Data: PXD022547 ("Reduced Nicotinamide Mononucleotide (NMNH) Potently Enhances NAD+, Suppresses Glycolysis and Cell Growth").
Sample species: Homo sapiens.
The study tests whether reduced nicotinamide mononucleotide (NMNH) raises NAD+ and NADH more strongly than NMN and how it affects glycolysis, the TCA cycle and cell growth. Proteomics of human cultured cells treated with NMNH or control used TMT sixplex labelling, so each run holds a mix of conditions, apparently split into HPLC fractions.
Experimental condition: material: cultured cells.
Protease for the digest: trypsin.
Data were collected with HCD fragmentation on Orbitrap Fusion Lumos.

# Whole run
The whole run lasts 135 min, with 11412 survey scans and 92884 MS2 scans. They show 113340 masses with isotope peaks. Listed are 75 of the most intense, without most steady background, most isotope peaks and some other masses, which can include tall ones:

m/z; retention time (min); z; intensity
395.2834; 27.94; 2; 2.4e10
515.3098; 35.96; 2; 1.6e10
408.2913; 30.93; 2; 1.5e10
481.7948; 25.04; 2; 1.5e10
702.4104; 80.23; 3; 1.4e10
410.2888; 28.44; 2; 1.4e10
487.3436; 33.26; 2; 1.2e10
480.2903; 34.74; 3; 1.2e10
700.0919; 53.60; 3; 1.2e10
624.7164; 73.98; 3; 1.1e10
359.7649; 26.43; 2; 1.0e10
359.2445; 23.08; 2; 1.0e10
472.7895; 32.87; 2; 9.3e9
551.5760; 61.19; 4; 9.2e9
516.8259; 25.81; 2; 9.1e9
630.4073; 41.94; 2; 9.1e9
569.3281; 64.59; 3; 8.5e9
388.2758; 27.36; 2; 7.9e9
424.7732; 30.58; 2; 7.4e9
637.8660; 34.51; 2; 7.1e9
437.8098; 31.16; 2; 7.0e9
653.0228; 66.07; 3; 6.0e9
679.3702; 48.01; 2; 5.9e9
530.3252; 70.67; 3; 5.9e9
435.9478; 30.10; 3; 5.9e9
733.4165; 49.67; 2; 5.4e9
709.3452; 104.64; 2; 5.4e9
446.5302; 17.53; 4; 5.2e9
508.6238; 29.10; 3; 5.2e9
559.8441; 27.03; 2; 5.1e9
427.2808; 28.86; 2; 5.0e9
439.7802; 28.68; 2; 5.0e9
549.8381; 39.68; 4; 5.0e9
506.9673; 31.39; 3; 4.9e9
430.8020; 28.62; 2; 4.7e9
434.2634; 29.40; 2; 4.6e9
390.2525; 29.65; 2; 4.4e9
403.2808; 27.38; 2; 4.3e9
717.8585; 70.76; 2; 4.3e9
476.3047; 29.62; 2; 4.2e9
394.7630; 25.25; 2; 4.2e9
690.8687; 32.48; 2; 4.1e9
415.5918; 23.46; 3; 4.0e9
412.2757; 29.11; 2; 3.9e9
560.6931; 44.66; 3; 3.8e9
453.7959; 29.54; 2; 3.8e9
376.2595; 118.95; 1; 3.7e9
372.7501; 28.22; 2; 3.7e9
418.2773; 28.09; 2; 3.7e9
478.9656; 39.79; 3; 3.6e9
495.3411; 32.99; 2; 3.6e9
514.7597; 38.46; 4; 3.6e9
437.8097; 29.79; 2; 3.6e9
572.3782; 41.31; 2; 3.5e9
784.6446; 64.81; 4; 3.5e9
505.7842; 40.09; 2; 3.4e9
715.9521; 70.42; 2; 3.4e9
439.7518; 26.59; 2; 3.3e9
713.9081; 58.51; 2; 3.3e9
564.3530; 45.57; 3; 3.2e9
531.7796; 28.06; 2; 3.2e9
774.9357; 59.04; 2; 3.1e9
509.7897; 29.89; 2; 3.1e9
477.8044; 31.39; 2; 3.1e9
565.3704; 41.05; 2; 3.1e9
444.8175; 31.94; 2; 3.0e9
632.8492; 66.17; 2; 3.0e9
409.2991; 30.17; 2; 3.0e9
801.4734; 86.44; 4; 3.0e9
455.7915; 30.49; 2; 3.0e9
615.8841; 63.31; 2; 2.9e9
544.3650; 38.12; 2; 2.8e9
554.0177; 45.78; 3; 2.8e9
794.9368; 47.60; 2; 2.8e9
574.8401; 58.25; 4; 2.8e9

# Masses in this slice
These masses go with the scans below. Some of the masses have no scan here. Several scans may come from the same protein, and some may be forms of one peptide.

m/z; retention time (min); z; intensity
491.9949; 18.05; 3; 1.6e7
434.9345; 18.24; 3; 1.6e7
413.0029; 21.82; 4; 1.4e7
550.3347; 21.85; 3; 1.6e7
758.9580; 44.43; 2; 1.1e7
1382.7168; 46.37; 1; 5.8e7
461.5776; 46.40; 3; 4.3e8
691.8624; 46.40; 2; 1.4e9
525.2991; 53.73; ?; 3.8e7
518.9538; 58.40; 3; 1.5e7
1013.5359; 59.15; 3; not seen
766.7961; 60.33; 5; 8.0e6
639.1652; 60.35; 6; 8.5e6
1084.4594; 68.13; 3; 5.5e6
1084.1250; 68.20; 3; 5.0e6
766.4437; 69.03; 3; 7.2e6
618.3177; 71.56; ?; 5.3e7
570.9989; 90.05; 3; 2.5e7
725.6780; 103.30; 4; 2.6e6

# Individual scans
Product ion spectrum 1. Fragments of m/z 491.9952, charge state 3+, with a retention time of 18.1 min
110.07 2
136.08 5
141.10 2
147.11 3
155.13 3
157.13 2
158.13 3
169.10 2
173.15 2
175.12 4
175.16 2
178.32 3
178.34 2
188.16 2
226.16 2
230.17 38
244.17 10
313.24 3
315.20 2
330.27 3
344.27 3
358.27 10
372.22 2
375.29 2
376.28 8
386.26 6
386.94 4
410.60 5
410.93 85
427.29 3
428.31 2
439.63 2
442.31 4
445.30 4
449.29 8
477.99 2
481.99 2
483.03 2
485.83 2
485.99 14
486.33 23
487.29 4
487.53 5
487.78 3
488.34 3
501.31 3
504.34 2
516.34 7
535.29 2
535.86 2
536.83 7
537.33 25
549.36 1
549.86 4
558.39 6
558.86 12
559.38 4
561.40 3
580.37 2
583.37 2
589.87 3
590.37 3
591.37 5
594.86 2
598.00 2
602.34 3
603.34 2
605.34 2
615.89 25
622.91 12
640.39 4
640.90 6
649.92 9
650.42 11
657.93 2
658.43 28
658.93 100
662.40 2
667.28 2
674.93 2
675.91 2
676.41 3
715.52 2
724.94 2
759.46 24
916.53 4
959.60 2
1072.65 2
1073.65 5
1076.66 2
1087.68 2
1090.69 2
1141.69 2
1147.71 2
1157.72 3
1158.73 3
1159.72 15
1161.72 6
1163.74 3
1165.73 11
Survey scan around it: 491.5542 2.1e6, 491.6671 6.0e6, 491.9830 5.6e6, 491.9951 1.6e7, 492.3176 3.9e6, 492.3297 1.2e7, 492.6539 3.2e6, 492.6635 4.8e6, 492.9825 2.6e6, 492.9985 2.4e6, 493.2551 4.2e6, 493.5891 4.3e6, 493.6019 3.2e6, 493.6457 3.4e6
Likeliest peptide: (+229.16)-KK(+229.16)PASQK(+229.16) (prob. 0.55); else K(+229.16)K(+229.16)PASQK(+229.16) (prob. 0.35)
The fragments leave the site open.
Ions assigned for the leading candidate:
230.17  tag ion
330.27  a1
358.27  b1
376.28  y1
442.31  b4^2
485.83  b5^2
485.99  p-H2O^3
486.33  p-NH3^3
504.34  y2
549.86  b6^2
558.86  y6^2
591.37  y3
662.40  y4
715.52  b2
759.46  y5

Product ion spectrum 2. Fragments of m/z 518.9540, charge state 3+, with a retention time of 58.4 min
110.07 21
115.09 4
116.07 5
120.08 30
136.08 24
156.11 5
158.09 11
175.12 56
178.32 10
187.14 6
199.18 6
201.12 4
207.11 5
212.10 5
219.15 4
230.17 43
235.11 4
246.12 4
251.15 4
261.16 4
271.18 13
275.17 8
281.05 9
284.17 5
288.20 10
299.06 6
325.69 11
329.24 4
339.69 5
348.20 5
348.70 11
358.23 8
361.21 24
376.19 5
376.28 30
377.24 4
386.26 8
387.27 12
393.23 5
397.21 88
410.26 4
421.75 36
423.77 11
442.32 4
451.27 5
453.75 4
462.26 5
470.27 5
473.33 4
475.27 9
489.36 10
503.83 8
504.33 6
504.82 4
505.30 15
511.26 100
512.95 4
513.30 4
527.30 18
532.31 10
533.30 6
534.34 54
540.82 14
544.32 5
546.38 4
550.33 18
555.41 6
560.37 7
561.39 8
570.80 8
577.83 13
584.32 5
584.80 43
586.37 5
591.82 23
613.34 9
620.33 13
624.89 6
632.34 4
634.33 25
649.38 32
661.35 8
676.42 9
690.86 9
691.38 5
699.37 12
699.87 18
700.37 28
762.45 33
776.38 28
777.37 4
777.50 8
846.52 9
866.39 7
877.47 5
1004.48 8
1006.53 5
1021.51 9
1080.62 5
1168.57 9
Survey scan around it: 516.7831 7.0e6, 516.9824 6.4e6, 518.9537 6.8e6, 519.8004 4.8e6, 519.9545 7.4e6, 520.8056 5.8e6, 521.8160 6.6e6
Likeliest peptide: (+229.16)-YREDLDFVLR (prob. 0.99)
Ions assigned:
120.08  immonium F
136.08  immonium Y
158.09  y1-NH3
175.12  y1
230.17  tag ion
271.18  y2-NH3
275.17  b2^2
288.20  y2
339.69  b3^2
376.19  internal LDF
387.27  y3
393.23  b1
397.21  b4^2
453.75  b5^2
511.26  b6^2
512.95  p-H2O^3
532.31  b2-NH3
534.34  y4
584.80  b7^2
632.34  y5-NH3
634.33  b8^2
649.38  y5
661.35  b3-NH3
690.86  b9^2
762.45  y6
776.38  b4-NH3
877.47  y7
1004.48  b6-NH3
1006.53  y8
1021.51  b6
1168.57  b7

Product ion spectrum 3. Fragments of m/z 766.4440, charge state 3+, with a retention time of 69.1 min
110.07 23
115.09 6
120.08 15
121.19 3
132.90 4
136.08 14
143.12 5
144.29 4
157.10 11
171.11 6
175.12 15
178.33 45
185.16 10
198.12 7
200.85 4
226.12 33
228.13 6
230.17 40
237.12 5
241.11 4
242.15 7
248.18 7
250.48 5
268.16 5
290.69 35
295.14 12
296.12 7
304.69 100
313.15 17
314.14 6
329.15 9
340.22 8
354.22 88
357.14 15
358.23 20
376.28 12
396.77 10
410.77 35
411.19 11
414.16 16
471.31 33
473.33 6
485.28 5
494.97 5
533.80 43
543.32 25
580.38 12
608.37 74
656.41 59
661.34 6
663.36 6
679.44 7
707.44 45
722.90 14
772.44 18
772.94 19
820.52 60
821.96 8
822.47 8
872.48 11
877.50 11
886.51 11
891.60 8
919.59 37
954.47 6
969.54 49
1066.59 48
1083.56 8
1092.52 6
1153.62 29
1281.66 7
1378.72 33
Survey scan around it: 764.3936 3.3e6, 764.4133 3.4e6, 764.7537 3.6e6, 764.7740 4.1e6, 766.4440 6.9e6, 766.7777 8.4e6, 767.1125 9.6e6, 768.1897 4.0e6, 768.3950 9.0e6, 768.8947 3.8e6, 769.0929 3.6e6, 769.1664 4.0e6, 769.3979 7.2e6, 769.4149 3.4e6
Likeliest peptide: (+229.16)-QLHVLVPQSPPTDLPGLTR (prob. 0.99)
Ions assigned:
110.07  immonium H
143.12  internal GL-CO
171.11  internal GL
175.12  y1
198.12  internal PQ-CO
226.12  internal PQ
230.17  tag ion
268.16  internal LPG
295.14  internal PQS-H2O
296.12  internal PTD-H2O
304.69  b3^2
313.15  internal PQS
314.14  internal PTD
354.22  b4^2
358.23  b1
410.77  b5^2
411.19  internal PPTD
471.31  b2
485.28  y9^2
533.80  y10^2
543.32  y5
580.38  a3
608.37  b3
656.41  y6
707.44  b4
820.52  b5
872.48  y8
891.60  a6
919.59  b6
969.54  y9
1066.59  y10
1153.62  y11
1378.72  y13

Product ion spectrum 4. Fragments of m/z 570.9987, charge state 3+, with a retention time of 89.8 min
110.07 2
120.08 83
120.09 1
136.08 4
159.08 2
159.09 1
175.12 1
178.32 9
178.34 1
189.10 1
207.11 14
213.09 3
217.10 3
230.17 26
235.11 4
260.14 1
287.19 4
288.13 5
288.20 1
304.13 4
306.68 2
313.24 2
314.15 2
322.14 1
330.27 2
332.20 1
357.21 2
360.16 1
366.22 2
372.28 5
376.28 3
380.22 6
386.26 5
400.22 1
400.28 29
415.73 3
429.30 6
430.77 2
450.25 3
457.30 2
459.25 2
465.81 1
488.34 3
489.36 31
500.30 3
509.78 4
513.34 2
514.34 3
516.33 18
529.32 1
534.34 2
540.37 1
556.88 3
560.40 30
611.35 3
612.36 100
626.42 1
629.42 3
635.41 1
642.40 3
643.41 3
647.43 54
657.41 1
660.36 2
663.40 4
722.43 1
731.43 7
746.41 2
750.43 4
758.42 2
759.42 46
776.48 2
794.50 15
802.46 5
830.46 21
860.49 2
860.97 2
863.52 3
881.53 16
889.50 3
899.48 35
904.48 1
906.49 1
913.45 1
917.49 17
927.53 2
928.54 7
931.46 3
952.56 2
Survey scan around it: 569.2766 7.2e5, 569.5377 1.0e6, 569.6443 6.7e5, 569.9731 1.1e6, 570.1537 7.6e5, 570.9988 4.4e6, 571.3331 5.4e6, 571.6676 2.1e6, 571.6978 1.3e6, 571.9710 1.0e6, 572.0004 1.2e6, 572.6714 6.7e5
Likeliest peptide: (+229.16)-GLPDFASFSAK(+229.16)L (prob. 0.99)
Ions assigned:
120.08  immonium F
159.08  internal AS
207.11  internal SF-CO
213.09  internal PD
217.10  internal SF-H2O
230.17  tag ion
235.11  internal SF
287.19  b1
304.13  internal SFS-H2O
322.14  internal SFS
360.16  internal PDF
372.28  a2
400.28  b2
429.30  internal AK(+229.16)
489.36  y2
516.33  internal SAK(+229.16)
560.40  y3
612.36  b4
629.42  y4-H2O
647.43  y4
663.40  internal FSAK(+229.16)
731.43  a5
759.42  b5
776.48  y5-H2O
794.50  y5
802.46  a6
830.46  b6
863.52  y6-H2O
881.53  y6
889.50  a7
899.48  b7-H2O
917.49  b7
952.56  y7

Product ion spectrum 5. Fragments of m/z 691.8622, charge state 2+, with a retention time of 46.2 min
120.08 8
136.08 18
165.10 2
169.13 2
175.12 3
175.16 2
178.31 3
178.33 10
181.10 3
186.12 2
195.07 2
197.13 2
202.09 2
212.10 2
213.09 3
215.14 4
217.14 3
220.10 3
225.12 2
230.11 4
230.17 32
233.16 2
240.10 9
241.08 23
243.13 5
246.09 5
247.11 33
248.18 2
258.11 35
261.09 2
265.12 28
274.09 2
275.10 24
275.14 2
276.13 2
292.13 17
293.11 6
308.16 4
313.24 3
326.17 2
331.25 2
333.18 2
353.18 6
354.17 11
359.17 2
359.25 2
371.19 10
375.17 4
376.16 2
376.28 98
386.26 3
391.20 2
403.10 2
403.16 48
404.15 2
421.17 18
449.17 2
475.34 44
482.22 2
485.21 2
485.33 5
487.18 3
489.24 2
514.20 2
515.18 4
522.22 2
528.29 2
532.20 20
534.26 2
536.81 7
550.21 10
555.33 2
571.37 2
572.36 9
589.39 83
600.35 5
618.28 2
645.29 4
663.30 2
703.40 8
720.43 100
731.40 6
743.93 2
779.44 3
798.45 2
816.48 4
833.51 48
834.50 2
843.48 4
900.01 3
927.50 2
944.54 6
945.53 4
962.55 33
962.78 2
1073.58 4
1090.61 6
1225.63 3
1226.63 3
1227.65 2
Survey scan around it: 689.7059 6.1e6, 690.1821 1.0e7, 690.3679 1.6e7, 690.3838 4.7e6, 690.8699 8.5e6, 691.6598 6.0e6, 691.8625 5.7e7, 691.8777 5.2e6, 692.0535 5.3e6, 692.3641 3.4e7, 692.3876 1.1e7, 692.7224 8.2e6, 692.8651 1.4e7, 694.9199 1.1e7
Likeliest peptide: (+42.01)-MTQELSFQK(+229.16) (prob. 0.90)
Ions assigned:
120.08  immonium F
212.10  internal TQ-H2O
215.14  internal EL-CO
225.12  internal EL-H2O
230.11  internal TQ
230.17  tag ion
240.10  internal QE-H2O
243.13  internal EL
247.11  a2
258.11  internal QE
275.10  b2
276.13  internal FQ
359.25  y1-NH3
375.17  a3
376.28  y1
403.16  b3
514.20  b4-H2O
515.18  b4-NH3
532.20  b4
645.29  b5
833.51  y5-H2O
962.55  y6-H2O
1090.61  y7-H2O

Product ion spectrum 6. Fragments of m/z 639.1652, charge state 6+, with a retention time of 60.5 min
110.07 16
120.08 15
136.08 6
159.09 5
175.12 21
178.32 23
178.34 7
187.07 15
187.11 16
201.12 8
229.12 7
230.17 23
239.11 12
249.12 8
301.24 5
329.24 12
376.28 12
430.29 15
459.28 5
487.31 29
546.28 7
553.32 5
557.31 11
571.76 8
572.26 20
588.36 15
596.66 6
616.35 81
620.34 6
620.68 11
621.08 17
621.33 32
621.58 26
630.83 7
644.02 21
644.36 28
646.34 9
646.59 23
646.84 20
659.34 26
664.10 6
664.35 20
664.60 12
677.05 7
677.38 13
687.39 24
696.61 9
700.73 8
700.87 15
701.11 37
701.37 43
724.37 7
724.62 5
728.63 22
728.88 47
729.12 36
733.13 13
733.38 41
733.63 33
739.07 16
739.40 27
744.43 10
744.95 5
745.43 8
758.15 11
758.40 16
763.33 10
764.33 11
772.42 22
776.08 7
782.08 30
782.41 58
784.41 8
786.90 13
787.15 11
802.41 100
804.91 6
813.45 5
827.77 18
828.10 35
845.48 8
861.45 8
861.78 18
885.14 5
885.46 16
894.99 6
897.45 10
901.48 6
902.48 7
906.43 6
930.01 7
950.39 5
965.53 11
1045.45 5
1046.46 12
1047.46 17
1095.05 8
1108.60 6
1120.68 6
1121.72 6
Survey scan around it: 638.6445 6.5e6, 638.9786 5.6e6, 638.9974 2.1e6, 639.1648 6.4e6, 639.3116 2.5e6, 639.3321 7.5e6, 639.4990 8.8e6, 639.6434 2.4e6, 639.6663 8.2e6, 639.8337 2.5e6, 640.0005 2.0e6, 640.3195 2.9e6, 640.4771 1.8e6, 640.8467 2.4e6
Likeliest peptide: (+229.16)-VTGEADVEFATHEDAVAAMAK(+229.16)DK(+229.16)ANMQHR (prob. 0.99)
Ions assigned:
110.07  immonium H
120.08  immonium F
175.12  y1
230.17  tag ion
301.24  a1
329.24  b1
430.29  b2
487.31  b3
557.31  y7^2
588.36  a4
596.66  y11^3
616.35  b4
620.34  y12^3
620.68  y12^3 iso1
644.02  y13^3
644.36  y13^3 iso1
677.05  y14^3
677.38  y14^3 iso1
687.39  b5
700.73  y15^3
739.07  y16^3
739.40  y16^3 iso1
782.08  y17^3
782.41  y17^3 iso1
784.41  b6-H2O
802.41  b6
827.77  y18^3
828.10  y18^3 iso1
861.45  y19^3
861.78  y19^3 iso1
901.48  b7
930.01  y12^2
965.53  y13^2

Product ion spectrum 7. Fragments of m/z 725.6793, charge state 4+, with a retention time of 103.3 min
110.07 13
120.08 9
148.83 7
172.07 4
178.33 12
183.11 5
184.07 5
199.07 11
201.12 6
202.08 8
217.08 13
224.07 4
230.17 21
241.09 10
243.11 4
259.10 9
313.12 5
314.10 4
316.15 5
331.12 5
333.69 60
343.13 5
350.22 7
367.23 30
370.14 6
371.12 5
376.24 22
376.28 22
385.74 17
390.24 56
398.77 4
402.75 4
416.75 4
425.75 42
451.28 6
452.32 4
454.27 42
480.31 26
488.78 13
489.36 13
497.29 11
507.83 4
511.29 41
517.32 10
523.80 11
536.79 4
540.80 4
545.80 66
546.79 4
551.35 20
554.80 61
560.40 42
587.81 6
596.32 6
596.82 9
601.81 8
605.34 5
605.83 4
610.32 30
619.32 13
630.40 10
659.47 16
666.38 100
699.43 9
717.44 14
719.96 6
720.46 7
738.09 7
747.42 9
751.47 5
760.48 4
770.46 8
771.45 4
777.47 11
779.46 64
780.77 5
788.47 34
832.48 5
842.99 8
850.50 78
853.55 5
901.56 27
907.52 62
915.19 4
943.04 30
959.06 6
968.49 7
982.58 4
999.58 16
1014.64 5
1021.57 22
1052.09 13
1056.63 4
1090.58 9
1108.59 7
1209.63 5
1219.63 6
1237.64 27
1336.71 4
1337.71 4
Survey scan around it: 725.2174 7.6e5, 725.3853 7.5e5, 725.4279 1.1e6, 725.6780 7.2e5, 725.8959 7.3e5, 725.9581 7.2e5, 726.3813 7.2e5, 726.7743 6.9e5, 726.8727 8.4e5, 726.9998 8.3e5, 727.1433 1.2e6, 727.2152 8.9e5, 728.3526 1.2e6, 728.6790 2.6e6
Likeliest peptide: (+229.16)-SSLLSALLAEMDK(+229.16)VEGHVAIK(+229.16) selected as M+1 (prob. 0.99)
Ions assigned:
110.07  immonium H
230.17  tag ion
376.24  a2
376.28  y1
398.77  y5^2
480.31  y9^3
489.36  y2
517.32  b3
560.40  y3
605.34  y12^3
630.40  b4
659.47  y4
699.43  b5-H2O
717.44  b5
719.96  y9^2
720.46  y9^2 iso1
747.42  b17^3
760.48  a6
770.46  b6-H2O
777.47  y10^2
788.47  b6
842.99  y11^2
853.55  y6
901.56  b7
907.52  y12^2
943.04  y13^2
959.06  b14^2
982.58  y7
999.58  y14^2
1014.64  b8
1052.09  b16^2

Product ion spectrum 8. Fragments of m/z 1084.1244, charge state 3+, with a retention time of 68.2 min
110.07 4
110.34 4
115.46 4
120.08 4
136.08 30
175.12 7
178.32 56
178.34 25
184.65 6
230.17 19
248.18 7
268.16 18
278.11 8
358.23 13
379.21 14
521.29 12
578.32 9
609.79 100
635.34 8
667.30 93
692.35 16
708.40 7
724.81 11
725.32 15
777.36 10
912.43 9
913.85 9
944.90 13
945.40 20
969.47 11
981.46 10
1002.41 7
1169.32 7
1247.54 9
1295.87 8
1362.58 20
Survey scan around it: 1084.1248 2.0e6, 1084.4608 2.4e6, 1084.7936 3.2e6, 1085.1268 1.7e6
Likeliest peptide: (+229.16)-GAYGGGYGGYDDYGGYN(+0.98)DGYGFGSDRFGR (prob. 0.99)
Ions assigned:
120.08  immonium F
136.08  immonium Y
175.12  y1
230.17  tag ion
268.16  y4^2
278.11  internal YGG
358.23  b2
379.21  y3
521.29  b3
578.32  b4
609.79  y11^2
635.34  b5
667.30  y12^2
692.35  b6
724.81  y13^2
725.32  y13^2 iso1
777.36  y7-NH3
912.43  b8
944.90  y17^2
945.40  y17^2 iso1
969.47  b9
981.46  y9-NH3
1002.41  y18^2
1247.54  b11
1362.58  b12

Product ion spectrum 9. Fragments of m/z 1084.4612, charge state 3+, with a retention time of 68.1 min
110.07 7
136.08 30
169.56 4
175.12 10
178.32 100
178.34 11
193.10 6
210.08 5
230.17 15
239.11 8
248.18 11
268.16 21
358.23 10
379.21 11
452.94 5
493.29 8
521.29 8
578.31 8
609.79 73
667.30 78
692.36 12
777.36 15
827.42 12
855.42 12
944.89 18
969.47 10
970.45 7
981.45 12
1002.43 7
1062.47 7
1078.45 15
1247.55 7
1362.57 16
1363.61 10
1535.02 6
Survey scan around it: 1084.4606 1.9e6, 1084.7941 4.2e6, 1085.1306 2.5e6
Likeliest peptide: (+229.16)-GAYGGGYGGYDDYGGYN(+0.98)DGYGFGSDRFGR selected as M+1 (prob. 0.90)
Ions assigned:
136.08  immonium Y
175.12  y1
230.17  tag ion
268.16  y4^2
358.23  b2
379.21  y3
493.29  a3
521.29  b3
578.31  b4
609.79  y11^2
667.30  y12^2
692.36  b6
777.36  y7-NH3
827.42  a7
855.42  b7
944.89  y17^2
969.47  b9
981.45  y9-NH3
1002.43  y18^2
1078.45  p-NH3^3
1247.55  b11
1362.57  b12

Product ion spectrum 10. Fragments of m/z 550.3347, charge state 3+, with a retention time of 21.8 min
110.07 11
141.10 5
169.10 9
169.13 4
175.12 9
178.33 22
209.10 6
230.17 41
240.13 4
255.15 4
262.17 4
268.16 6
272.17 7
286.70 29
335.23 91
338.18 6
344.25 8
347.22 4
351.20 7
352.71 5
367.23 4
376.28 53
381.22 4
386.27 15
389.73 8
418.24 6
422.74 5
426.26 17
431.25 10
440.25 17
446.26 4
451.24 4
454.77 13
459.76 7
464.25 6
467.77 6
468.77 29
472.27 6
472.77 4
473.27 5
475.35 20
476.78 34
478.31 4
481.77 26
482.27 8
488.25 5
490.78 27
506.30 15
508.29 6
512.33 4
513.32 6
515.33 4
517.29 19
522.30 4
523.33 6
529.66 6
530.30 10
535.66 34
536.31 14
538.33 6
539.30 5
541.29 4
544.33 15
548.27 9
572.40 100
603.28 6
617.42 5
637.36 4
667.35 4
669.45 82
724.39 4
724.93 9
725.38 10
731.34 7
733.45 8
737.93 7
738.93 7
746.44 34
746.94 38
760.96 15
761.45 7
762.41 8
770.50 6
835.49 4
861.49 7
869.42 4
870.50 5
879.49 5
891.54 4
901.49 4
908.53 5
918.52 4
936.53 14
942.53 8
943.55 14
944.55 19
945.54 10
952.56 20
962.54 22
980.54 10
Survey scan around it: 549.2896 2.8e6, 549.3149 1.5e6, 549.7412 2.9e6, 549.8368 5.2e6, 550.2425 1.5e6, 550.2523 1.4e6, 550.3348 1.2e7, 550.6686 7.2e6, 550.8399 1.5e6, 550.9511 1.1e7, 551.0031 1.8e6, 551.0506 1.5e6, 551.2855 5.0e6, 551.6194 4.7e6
Likeliest peptide: (+229.16)-RHPTGTTPPVK(+229.16) (prob. 0.99)
Ions assigned:
110.07  immonium H
230.17  tag ion
262.17  b2^2
286.70  y3^2
335.23  y4^2
352.71  b4-NH3^2
376.28  y1
381.22  b5-NH3^2
386.27  b1
389.73  b5^2
431.25  b6-H2O^2
440.25  b6^2
475.35  y2
481.77  b7-H2O^2
482.27  b7-NH3^2
490.78  b7^2
506.30  b2-NH3
523.33  b2
530.30  b8-H2O^2
539.30  b8^2
544.33  p-H2O^3
572.40  y3
637.36  b10^2
669.45  y4
770.50  y5
861.49  b6-H2O
952.56  a7
962.54  b7-H2O
980.54  b7

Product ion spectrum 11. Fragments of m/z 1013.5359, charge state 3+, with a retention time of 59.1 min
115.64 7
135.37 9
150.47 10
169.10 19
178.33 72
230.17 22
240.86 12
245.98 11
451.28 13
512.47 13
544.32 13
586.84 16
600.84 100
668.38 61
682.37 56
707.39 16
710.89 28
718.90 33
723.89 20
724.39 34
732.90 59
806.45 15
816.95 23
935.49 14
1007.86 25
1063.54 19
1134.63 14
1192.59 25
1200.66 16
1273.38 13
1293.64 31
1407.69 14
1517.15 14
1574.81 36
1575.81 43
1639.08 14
Likeliest peptide: (+229.16)-NAK(+229.16)EAGGNYTPALTEQEVYAQVAR (prob. 0.99)
Ions assigned:
169.10  internal PA
230.17  tag ion
451.28  b4^2
544.32  y5
600.84  b8^2
682.37  b9^2
707.39  y6
723.89  b10-H2O^2
724.39  b10-NH3^2
732.90  b10^2
806.45  y7
816.95  b12^2
935.49  y8
1007.86  p-NH3^3
1063.54  y9
1192.59  y10
1200.66  b8
1293.64  y11
1574.81  y14
1575.81  y14 iso1

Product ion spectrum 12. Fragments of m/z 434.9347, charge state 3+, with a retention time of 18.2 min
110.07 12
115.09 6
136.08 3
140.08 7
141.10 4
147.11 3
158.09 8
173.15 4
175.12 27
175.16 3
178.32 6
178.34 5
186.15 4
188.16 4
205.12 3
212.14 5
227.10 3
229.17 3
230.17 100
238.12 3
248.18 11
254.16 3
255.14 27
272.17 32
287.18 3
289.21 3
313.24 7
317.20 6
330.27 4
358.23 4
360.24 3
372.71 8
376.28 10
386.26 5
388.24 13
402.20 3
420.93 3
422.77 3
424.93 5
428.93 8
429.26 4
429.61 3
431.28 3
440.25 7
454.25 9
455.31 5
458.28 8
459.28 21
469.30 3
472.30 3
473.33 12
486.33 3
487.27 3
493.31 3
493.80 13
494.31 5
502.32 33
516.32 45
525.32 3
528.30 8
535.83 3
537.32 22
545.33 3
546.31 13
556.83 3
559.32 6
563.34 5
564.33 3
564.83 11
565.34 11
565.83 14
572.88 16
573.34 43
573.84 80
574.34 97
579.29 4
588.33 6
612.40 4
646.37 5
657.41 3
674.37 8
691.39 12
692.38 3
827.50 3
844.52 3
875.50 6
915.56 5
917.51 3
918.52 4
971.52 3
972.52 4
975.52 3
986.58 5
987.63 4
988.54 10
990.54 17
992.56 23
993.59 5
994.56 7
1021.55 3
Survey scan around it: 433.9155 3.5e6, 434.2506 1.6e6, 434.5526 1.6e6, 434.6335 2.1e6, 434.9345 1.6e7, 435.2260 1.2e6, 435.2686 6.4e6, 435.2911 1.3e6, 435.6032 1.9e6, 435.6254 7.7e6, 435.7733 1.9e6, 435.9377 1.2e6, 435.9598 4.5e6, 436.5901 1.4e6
Likeliest peptide: (+229.16)-SAASQK(+229.16)PR (prob. 0.99)
Ions assigned:
158.09  y1-NH3
175.12  y1
230.17  tag ion
254.16  y2-H2O
255.14  y2-NH3
272.17  y2
289.21  a1
317.20  b1
360.24  a2
388.24  b2
422.77  y5^2
428.93  p-H2O^3
429.26  p-NH3^3
431.28  a3
458.28  y6^2
459.28  b3
493.80  y7^2
516.32  b6^2
528.30  b4-H2O
546.31  b4
612.40  y3-NH3
674.37  b5
827.50  y5-NH3
844.52  y5
915.56  y6

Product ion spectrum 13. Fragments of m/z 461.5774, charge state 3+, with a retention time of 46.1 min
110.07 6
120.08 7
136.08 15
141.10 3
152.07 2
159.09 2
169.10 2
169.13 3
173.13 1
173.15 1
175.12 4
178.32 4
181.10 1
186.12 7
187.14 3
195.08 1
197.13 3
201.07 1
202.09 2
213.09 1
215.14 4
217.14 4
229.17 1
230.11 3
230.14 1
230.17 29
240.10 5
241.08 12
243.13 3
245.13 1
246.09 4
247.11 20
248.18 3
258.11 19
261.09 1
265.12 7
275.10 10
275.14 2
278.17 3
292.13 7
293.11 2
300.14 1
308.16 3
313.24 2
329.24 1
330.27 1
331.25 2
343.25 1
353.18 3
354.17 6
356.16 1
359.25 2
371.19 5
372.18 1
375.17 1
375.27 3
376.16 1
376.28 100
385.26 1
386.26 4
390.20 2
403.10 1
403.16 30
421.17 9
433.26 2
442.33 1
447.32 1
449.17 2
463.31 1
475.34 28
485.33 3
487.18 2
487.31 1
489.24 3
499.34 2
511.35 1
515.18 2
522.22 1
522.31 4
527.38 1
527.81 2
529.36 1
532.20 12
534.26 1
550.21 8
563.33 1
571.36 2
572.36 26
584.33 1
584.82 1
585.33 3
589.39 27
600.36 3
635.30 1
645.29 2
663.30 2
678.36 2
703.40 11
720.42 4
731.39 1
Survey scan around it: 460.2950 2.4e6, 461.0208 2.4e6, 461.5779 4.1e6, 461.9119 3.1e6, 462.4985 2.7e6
Same neutral mass as scan 5, at another charge and at about the same time. Shared peaks include scan 5's b2, b3, b4, b5 and y1.
Likeliest peptide: (+42.01)-MTQELSFQK(+229.16) (prob. 0.90)
Ions assigned:
120.08  immonium F
230.17  tag ion
247.11  a2
275.10  b2
353.18  internal QEL-H2O
359.25  y1-NH3
371.19  internal QEL
375.17  a3
376.28  y1
403.16  b3
487.31  y2-NH3
515.18  b4-NH3
532.20  b4
645.29  b5
720.42  y4-H2O

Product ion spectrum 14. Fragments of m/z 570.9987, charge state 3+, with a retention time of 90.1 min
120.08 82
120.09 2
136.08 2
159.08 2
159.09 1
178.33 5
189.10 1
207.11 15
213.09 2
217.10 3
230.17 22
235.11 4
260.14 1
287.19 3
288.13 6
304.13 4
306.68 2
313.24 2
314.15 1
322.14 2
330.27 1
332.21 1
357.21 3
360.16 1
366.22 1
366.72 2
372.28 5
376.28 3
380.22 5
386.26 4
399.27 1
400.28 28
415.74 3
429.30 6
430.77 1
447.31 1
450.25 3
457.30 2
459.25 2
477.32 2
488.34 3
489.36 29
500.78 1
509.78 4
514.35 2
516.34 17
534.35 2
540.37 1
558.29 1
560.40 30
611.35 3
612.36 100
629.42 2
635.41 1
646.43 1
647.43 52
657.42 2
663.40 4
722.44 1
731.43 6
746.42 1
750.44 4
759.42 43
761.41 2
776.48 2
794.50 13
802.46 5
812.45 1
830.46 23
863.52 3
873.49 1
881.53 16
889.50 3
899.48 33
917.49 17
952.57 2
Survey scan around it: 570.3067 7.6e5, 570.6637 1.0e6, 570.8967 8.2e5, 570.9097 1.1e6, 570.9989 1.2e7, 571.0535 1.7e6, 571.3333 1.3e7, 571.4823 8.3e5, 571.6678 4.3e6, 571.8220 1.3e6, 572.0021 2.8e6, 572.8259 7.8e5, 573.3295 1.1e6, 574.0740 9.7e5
The same precursor as scan 4 and at about the same time. Shared peaks include that scan's b6, b7, y2, y3, y4, y5, y6 and y7.
Likeliest peptide: (+229.16)-GLPDFASFSAK(+229.16)L (prob. 0.99)
Ions assigned:
120.08  immonium F
159.08  internal AS
207.11  internal SF-CO
213.09  internal PD
217.10  internal SF-H2O
230.17  tag ion
235.11  internal SF
287.19  b1
304.13  internal SFS-H2O
322.14  internal SFS
360.16  internal PDF
372.28  a2
400.28  b2
429.30  internal AK(+229.16)
489.36  y2
516.34  internal SAK(+229.16)
560.40  y3
612.36  b4
629.42  y4-H2O
647.43  y4
663.40  internal FSAK(+229.16)
731.43  a5
759.42  b5
794.50  y5
802.46  a6
812.45  b6-H2O
830.46  b6
863.52  y6-H2O
881.53  y6
889.50  a7
899.48  b7-H2O
917.49  b7
952.57  y7

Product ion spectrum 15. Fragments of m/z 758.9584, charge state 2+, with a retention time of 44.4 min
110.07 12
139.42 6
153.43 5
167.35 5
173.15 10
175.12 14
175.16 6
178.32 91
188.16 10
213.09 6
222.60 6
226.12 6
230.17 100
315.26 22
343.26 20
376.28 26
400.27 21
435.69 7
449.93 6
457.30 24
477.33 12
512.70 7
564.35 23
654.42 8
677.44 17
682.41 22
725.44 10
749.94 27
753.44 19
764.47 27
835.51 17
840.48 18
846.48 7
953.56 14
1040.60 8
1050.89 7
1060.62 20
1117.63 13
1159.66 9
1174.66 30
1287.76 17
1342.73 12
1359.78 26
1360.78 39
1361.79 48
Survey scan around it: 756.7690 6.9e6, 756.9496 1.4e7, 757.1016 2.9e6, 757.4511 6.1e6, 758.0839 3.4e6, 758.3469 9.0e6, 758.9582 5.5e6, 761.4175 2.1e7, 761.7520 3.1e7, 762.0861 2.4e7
Likeliest peptide: (+229.16)-LGGPQASLSTK(+229.16) (prob. 0.99)
Ions assigned:
226.12  internal PQ
230.17  tag ion
315.26  a1
343.26  b1
376.28  y1
400.27  b2
457.30  b3
477.33  y2
564.35  y3
677.44  y4
682.41  b5
749.94  p-H2O^2
753.44  b6
764.47  y5
835.51  y6
840.48  b7
953.56  b8
1040.60  b9
1060.62  y8
1117.63  y9
1174.66  y10

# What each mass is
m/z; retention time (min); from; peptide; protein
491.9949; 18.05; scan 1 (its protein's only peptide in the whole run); (+229.16)-KK(+229.16)PASQK(+229.16) (site uncertain); GTF2E2 (rests on one peptide)
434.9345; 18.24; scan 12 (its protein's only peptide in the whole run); (+229.16)-SAASQK(+229.16)PR; CTDSP1 (rests on one peptide)
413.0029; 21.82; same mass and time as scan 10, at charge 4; (+229.16)-RHPTGTTPPVK(+229.16); SIN3A
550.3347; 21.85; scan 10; (+229.16)-RHPTGTTPPVK(+229.16); SIN3A
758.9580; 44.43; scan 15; (+229.16)-LGGPQASLSTK(+229.16); DECR2
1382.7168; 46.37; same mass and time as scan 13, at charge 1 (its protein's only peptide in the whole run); (+42.01)-MTQELSFQK(+229.16); ARB2BP (rests on one peptide)
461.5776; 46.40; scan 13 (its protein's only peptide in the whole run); (+42.01)-MTQELSFQK(+229.16); ARB2BP (rests on one peptide)
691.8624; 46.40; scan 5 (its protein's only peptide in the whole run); (+42.01)-MTQELSFQK(+229.16); ARB2BP (rests on one peptide)
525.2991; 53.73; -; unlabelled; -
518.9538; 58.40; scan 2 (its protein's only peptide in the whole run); (+229.16)-YREDLDFVLR; ABCC1 (rests on one peptide)
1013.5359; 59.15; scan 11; (+229.16)-NAK(+229.16)EAGGNYTPALTEQEVYAQVAR; SIN3A
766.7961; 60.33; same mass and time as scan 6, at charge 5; (+229.16)-VTGEADVEFATHEDAVAAMAK(+229.16)DK(+229.16)ANMQHR; HNRNPH2
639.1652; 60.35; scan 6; (+229.16)-VTGEADVEFATHEDAVAAMAK(+229.16)DK(+229.16)ANMQHR; HNRNPH2
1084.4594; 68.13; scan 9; (+229.16)-GAYGGGYGGYDDYGGYN(+0.98)DGYGFGSDRFGR selected as M+1; HNRNPH2
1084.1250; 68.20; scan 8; (+229.16)-GAYGGGYGGYDDYGGYN(+0.98)DGYGFGSDRFGR; HNRNPH2
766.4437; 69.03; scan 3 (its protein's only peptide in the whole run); (+229.16)-QLHVLVPQSPPTDLPGLTR; MED26 (rests on one peptide)
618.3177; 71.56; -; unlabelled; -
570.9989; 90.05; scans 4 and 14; (+229.16)-GLPDFASFSAK(+229.16)L; DECR2
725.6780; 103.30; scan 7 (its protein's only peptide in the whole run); (+229.16)-SSLLSALLAEMDK(+229.16)VEGHVAIK(+229.16) selected as M+1; ABCC1 (rests on one peptide)

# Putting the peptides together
- Scans 2 and 7: 2 peptides of Multidrug resistance-associated protein 1 (ABCC1, P33527). These scans cover residues 685-705 and 1302-1311 of its 1531 residues.
- Scans 4, 14 and 15: 2 peptides of Peroxisomal 2,4-dienoyl-CoA reductase [(3E)-enoyl-CoA-producing] (DECR2, Q9NUI1). These scans cover residues 220-230 and 281-292 of its 292 residues.
- Scans 6, 8 and 9: 2 peptides of Heterogeneous nuclear ribonucleoprotein H2 (HNRNPH2, P55795). These scans cover residues 234-262 and 327-355 of its 449 residues.
- Scans 10 and 11: 2 peptides of Paired amphipathic helix protein Sin3a (SIN3A, Q96ST3). These scans cover residues 341-364 and 429-439 of its 1273 residues.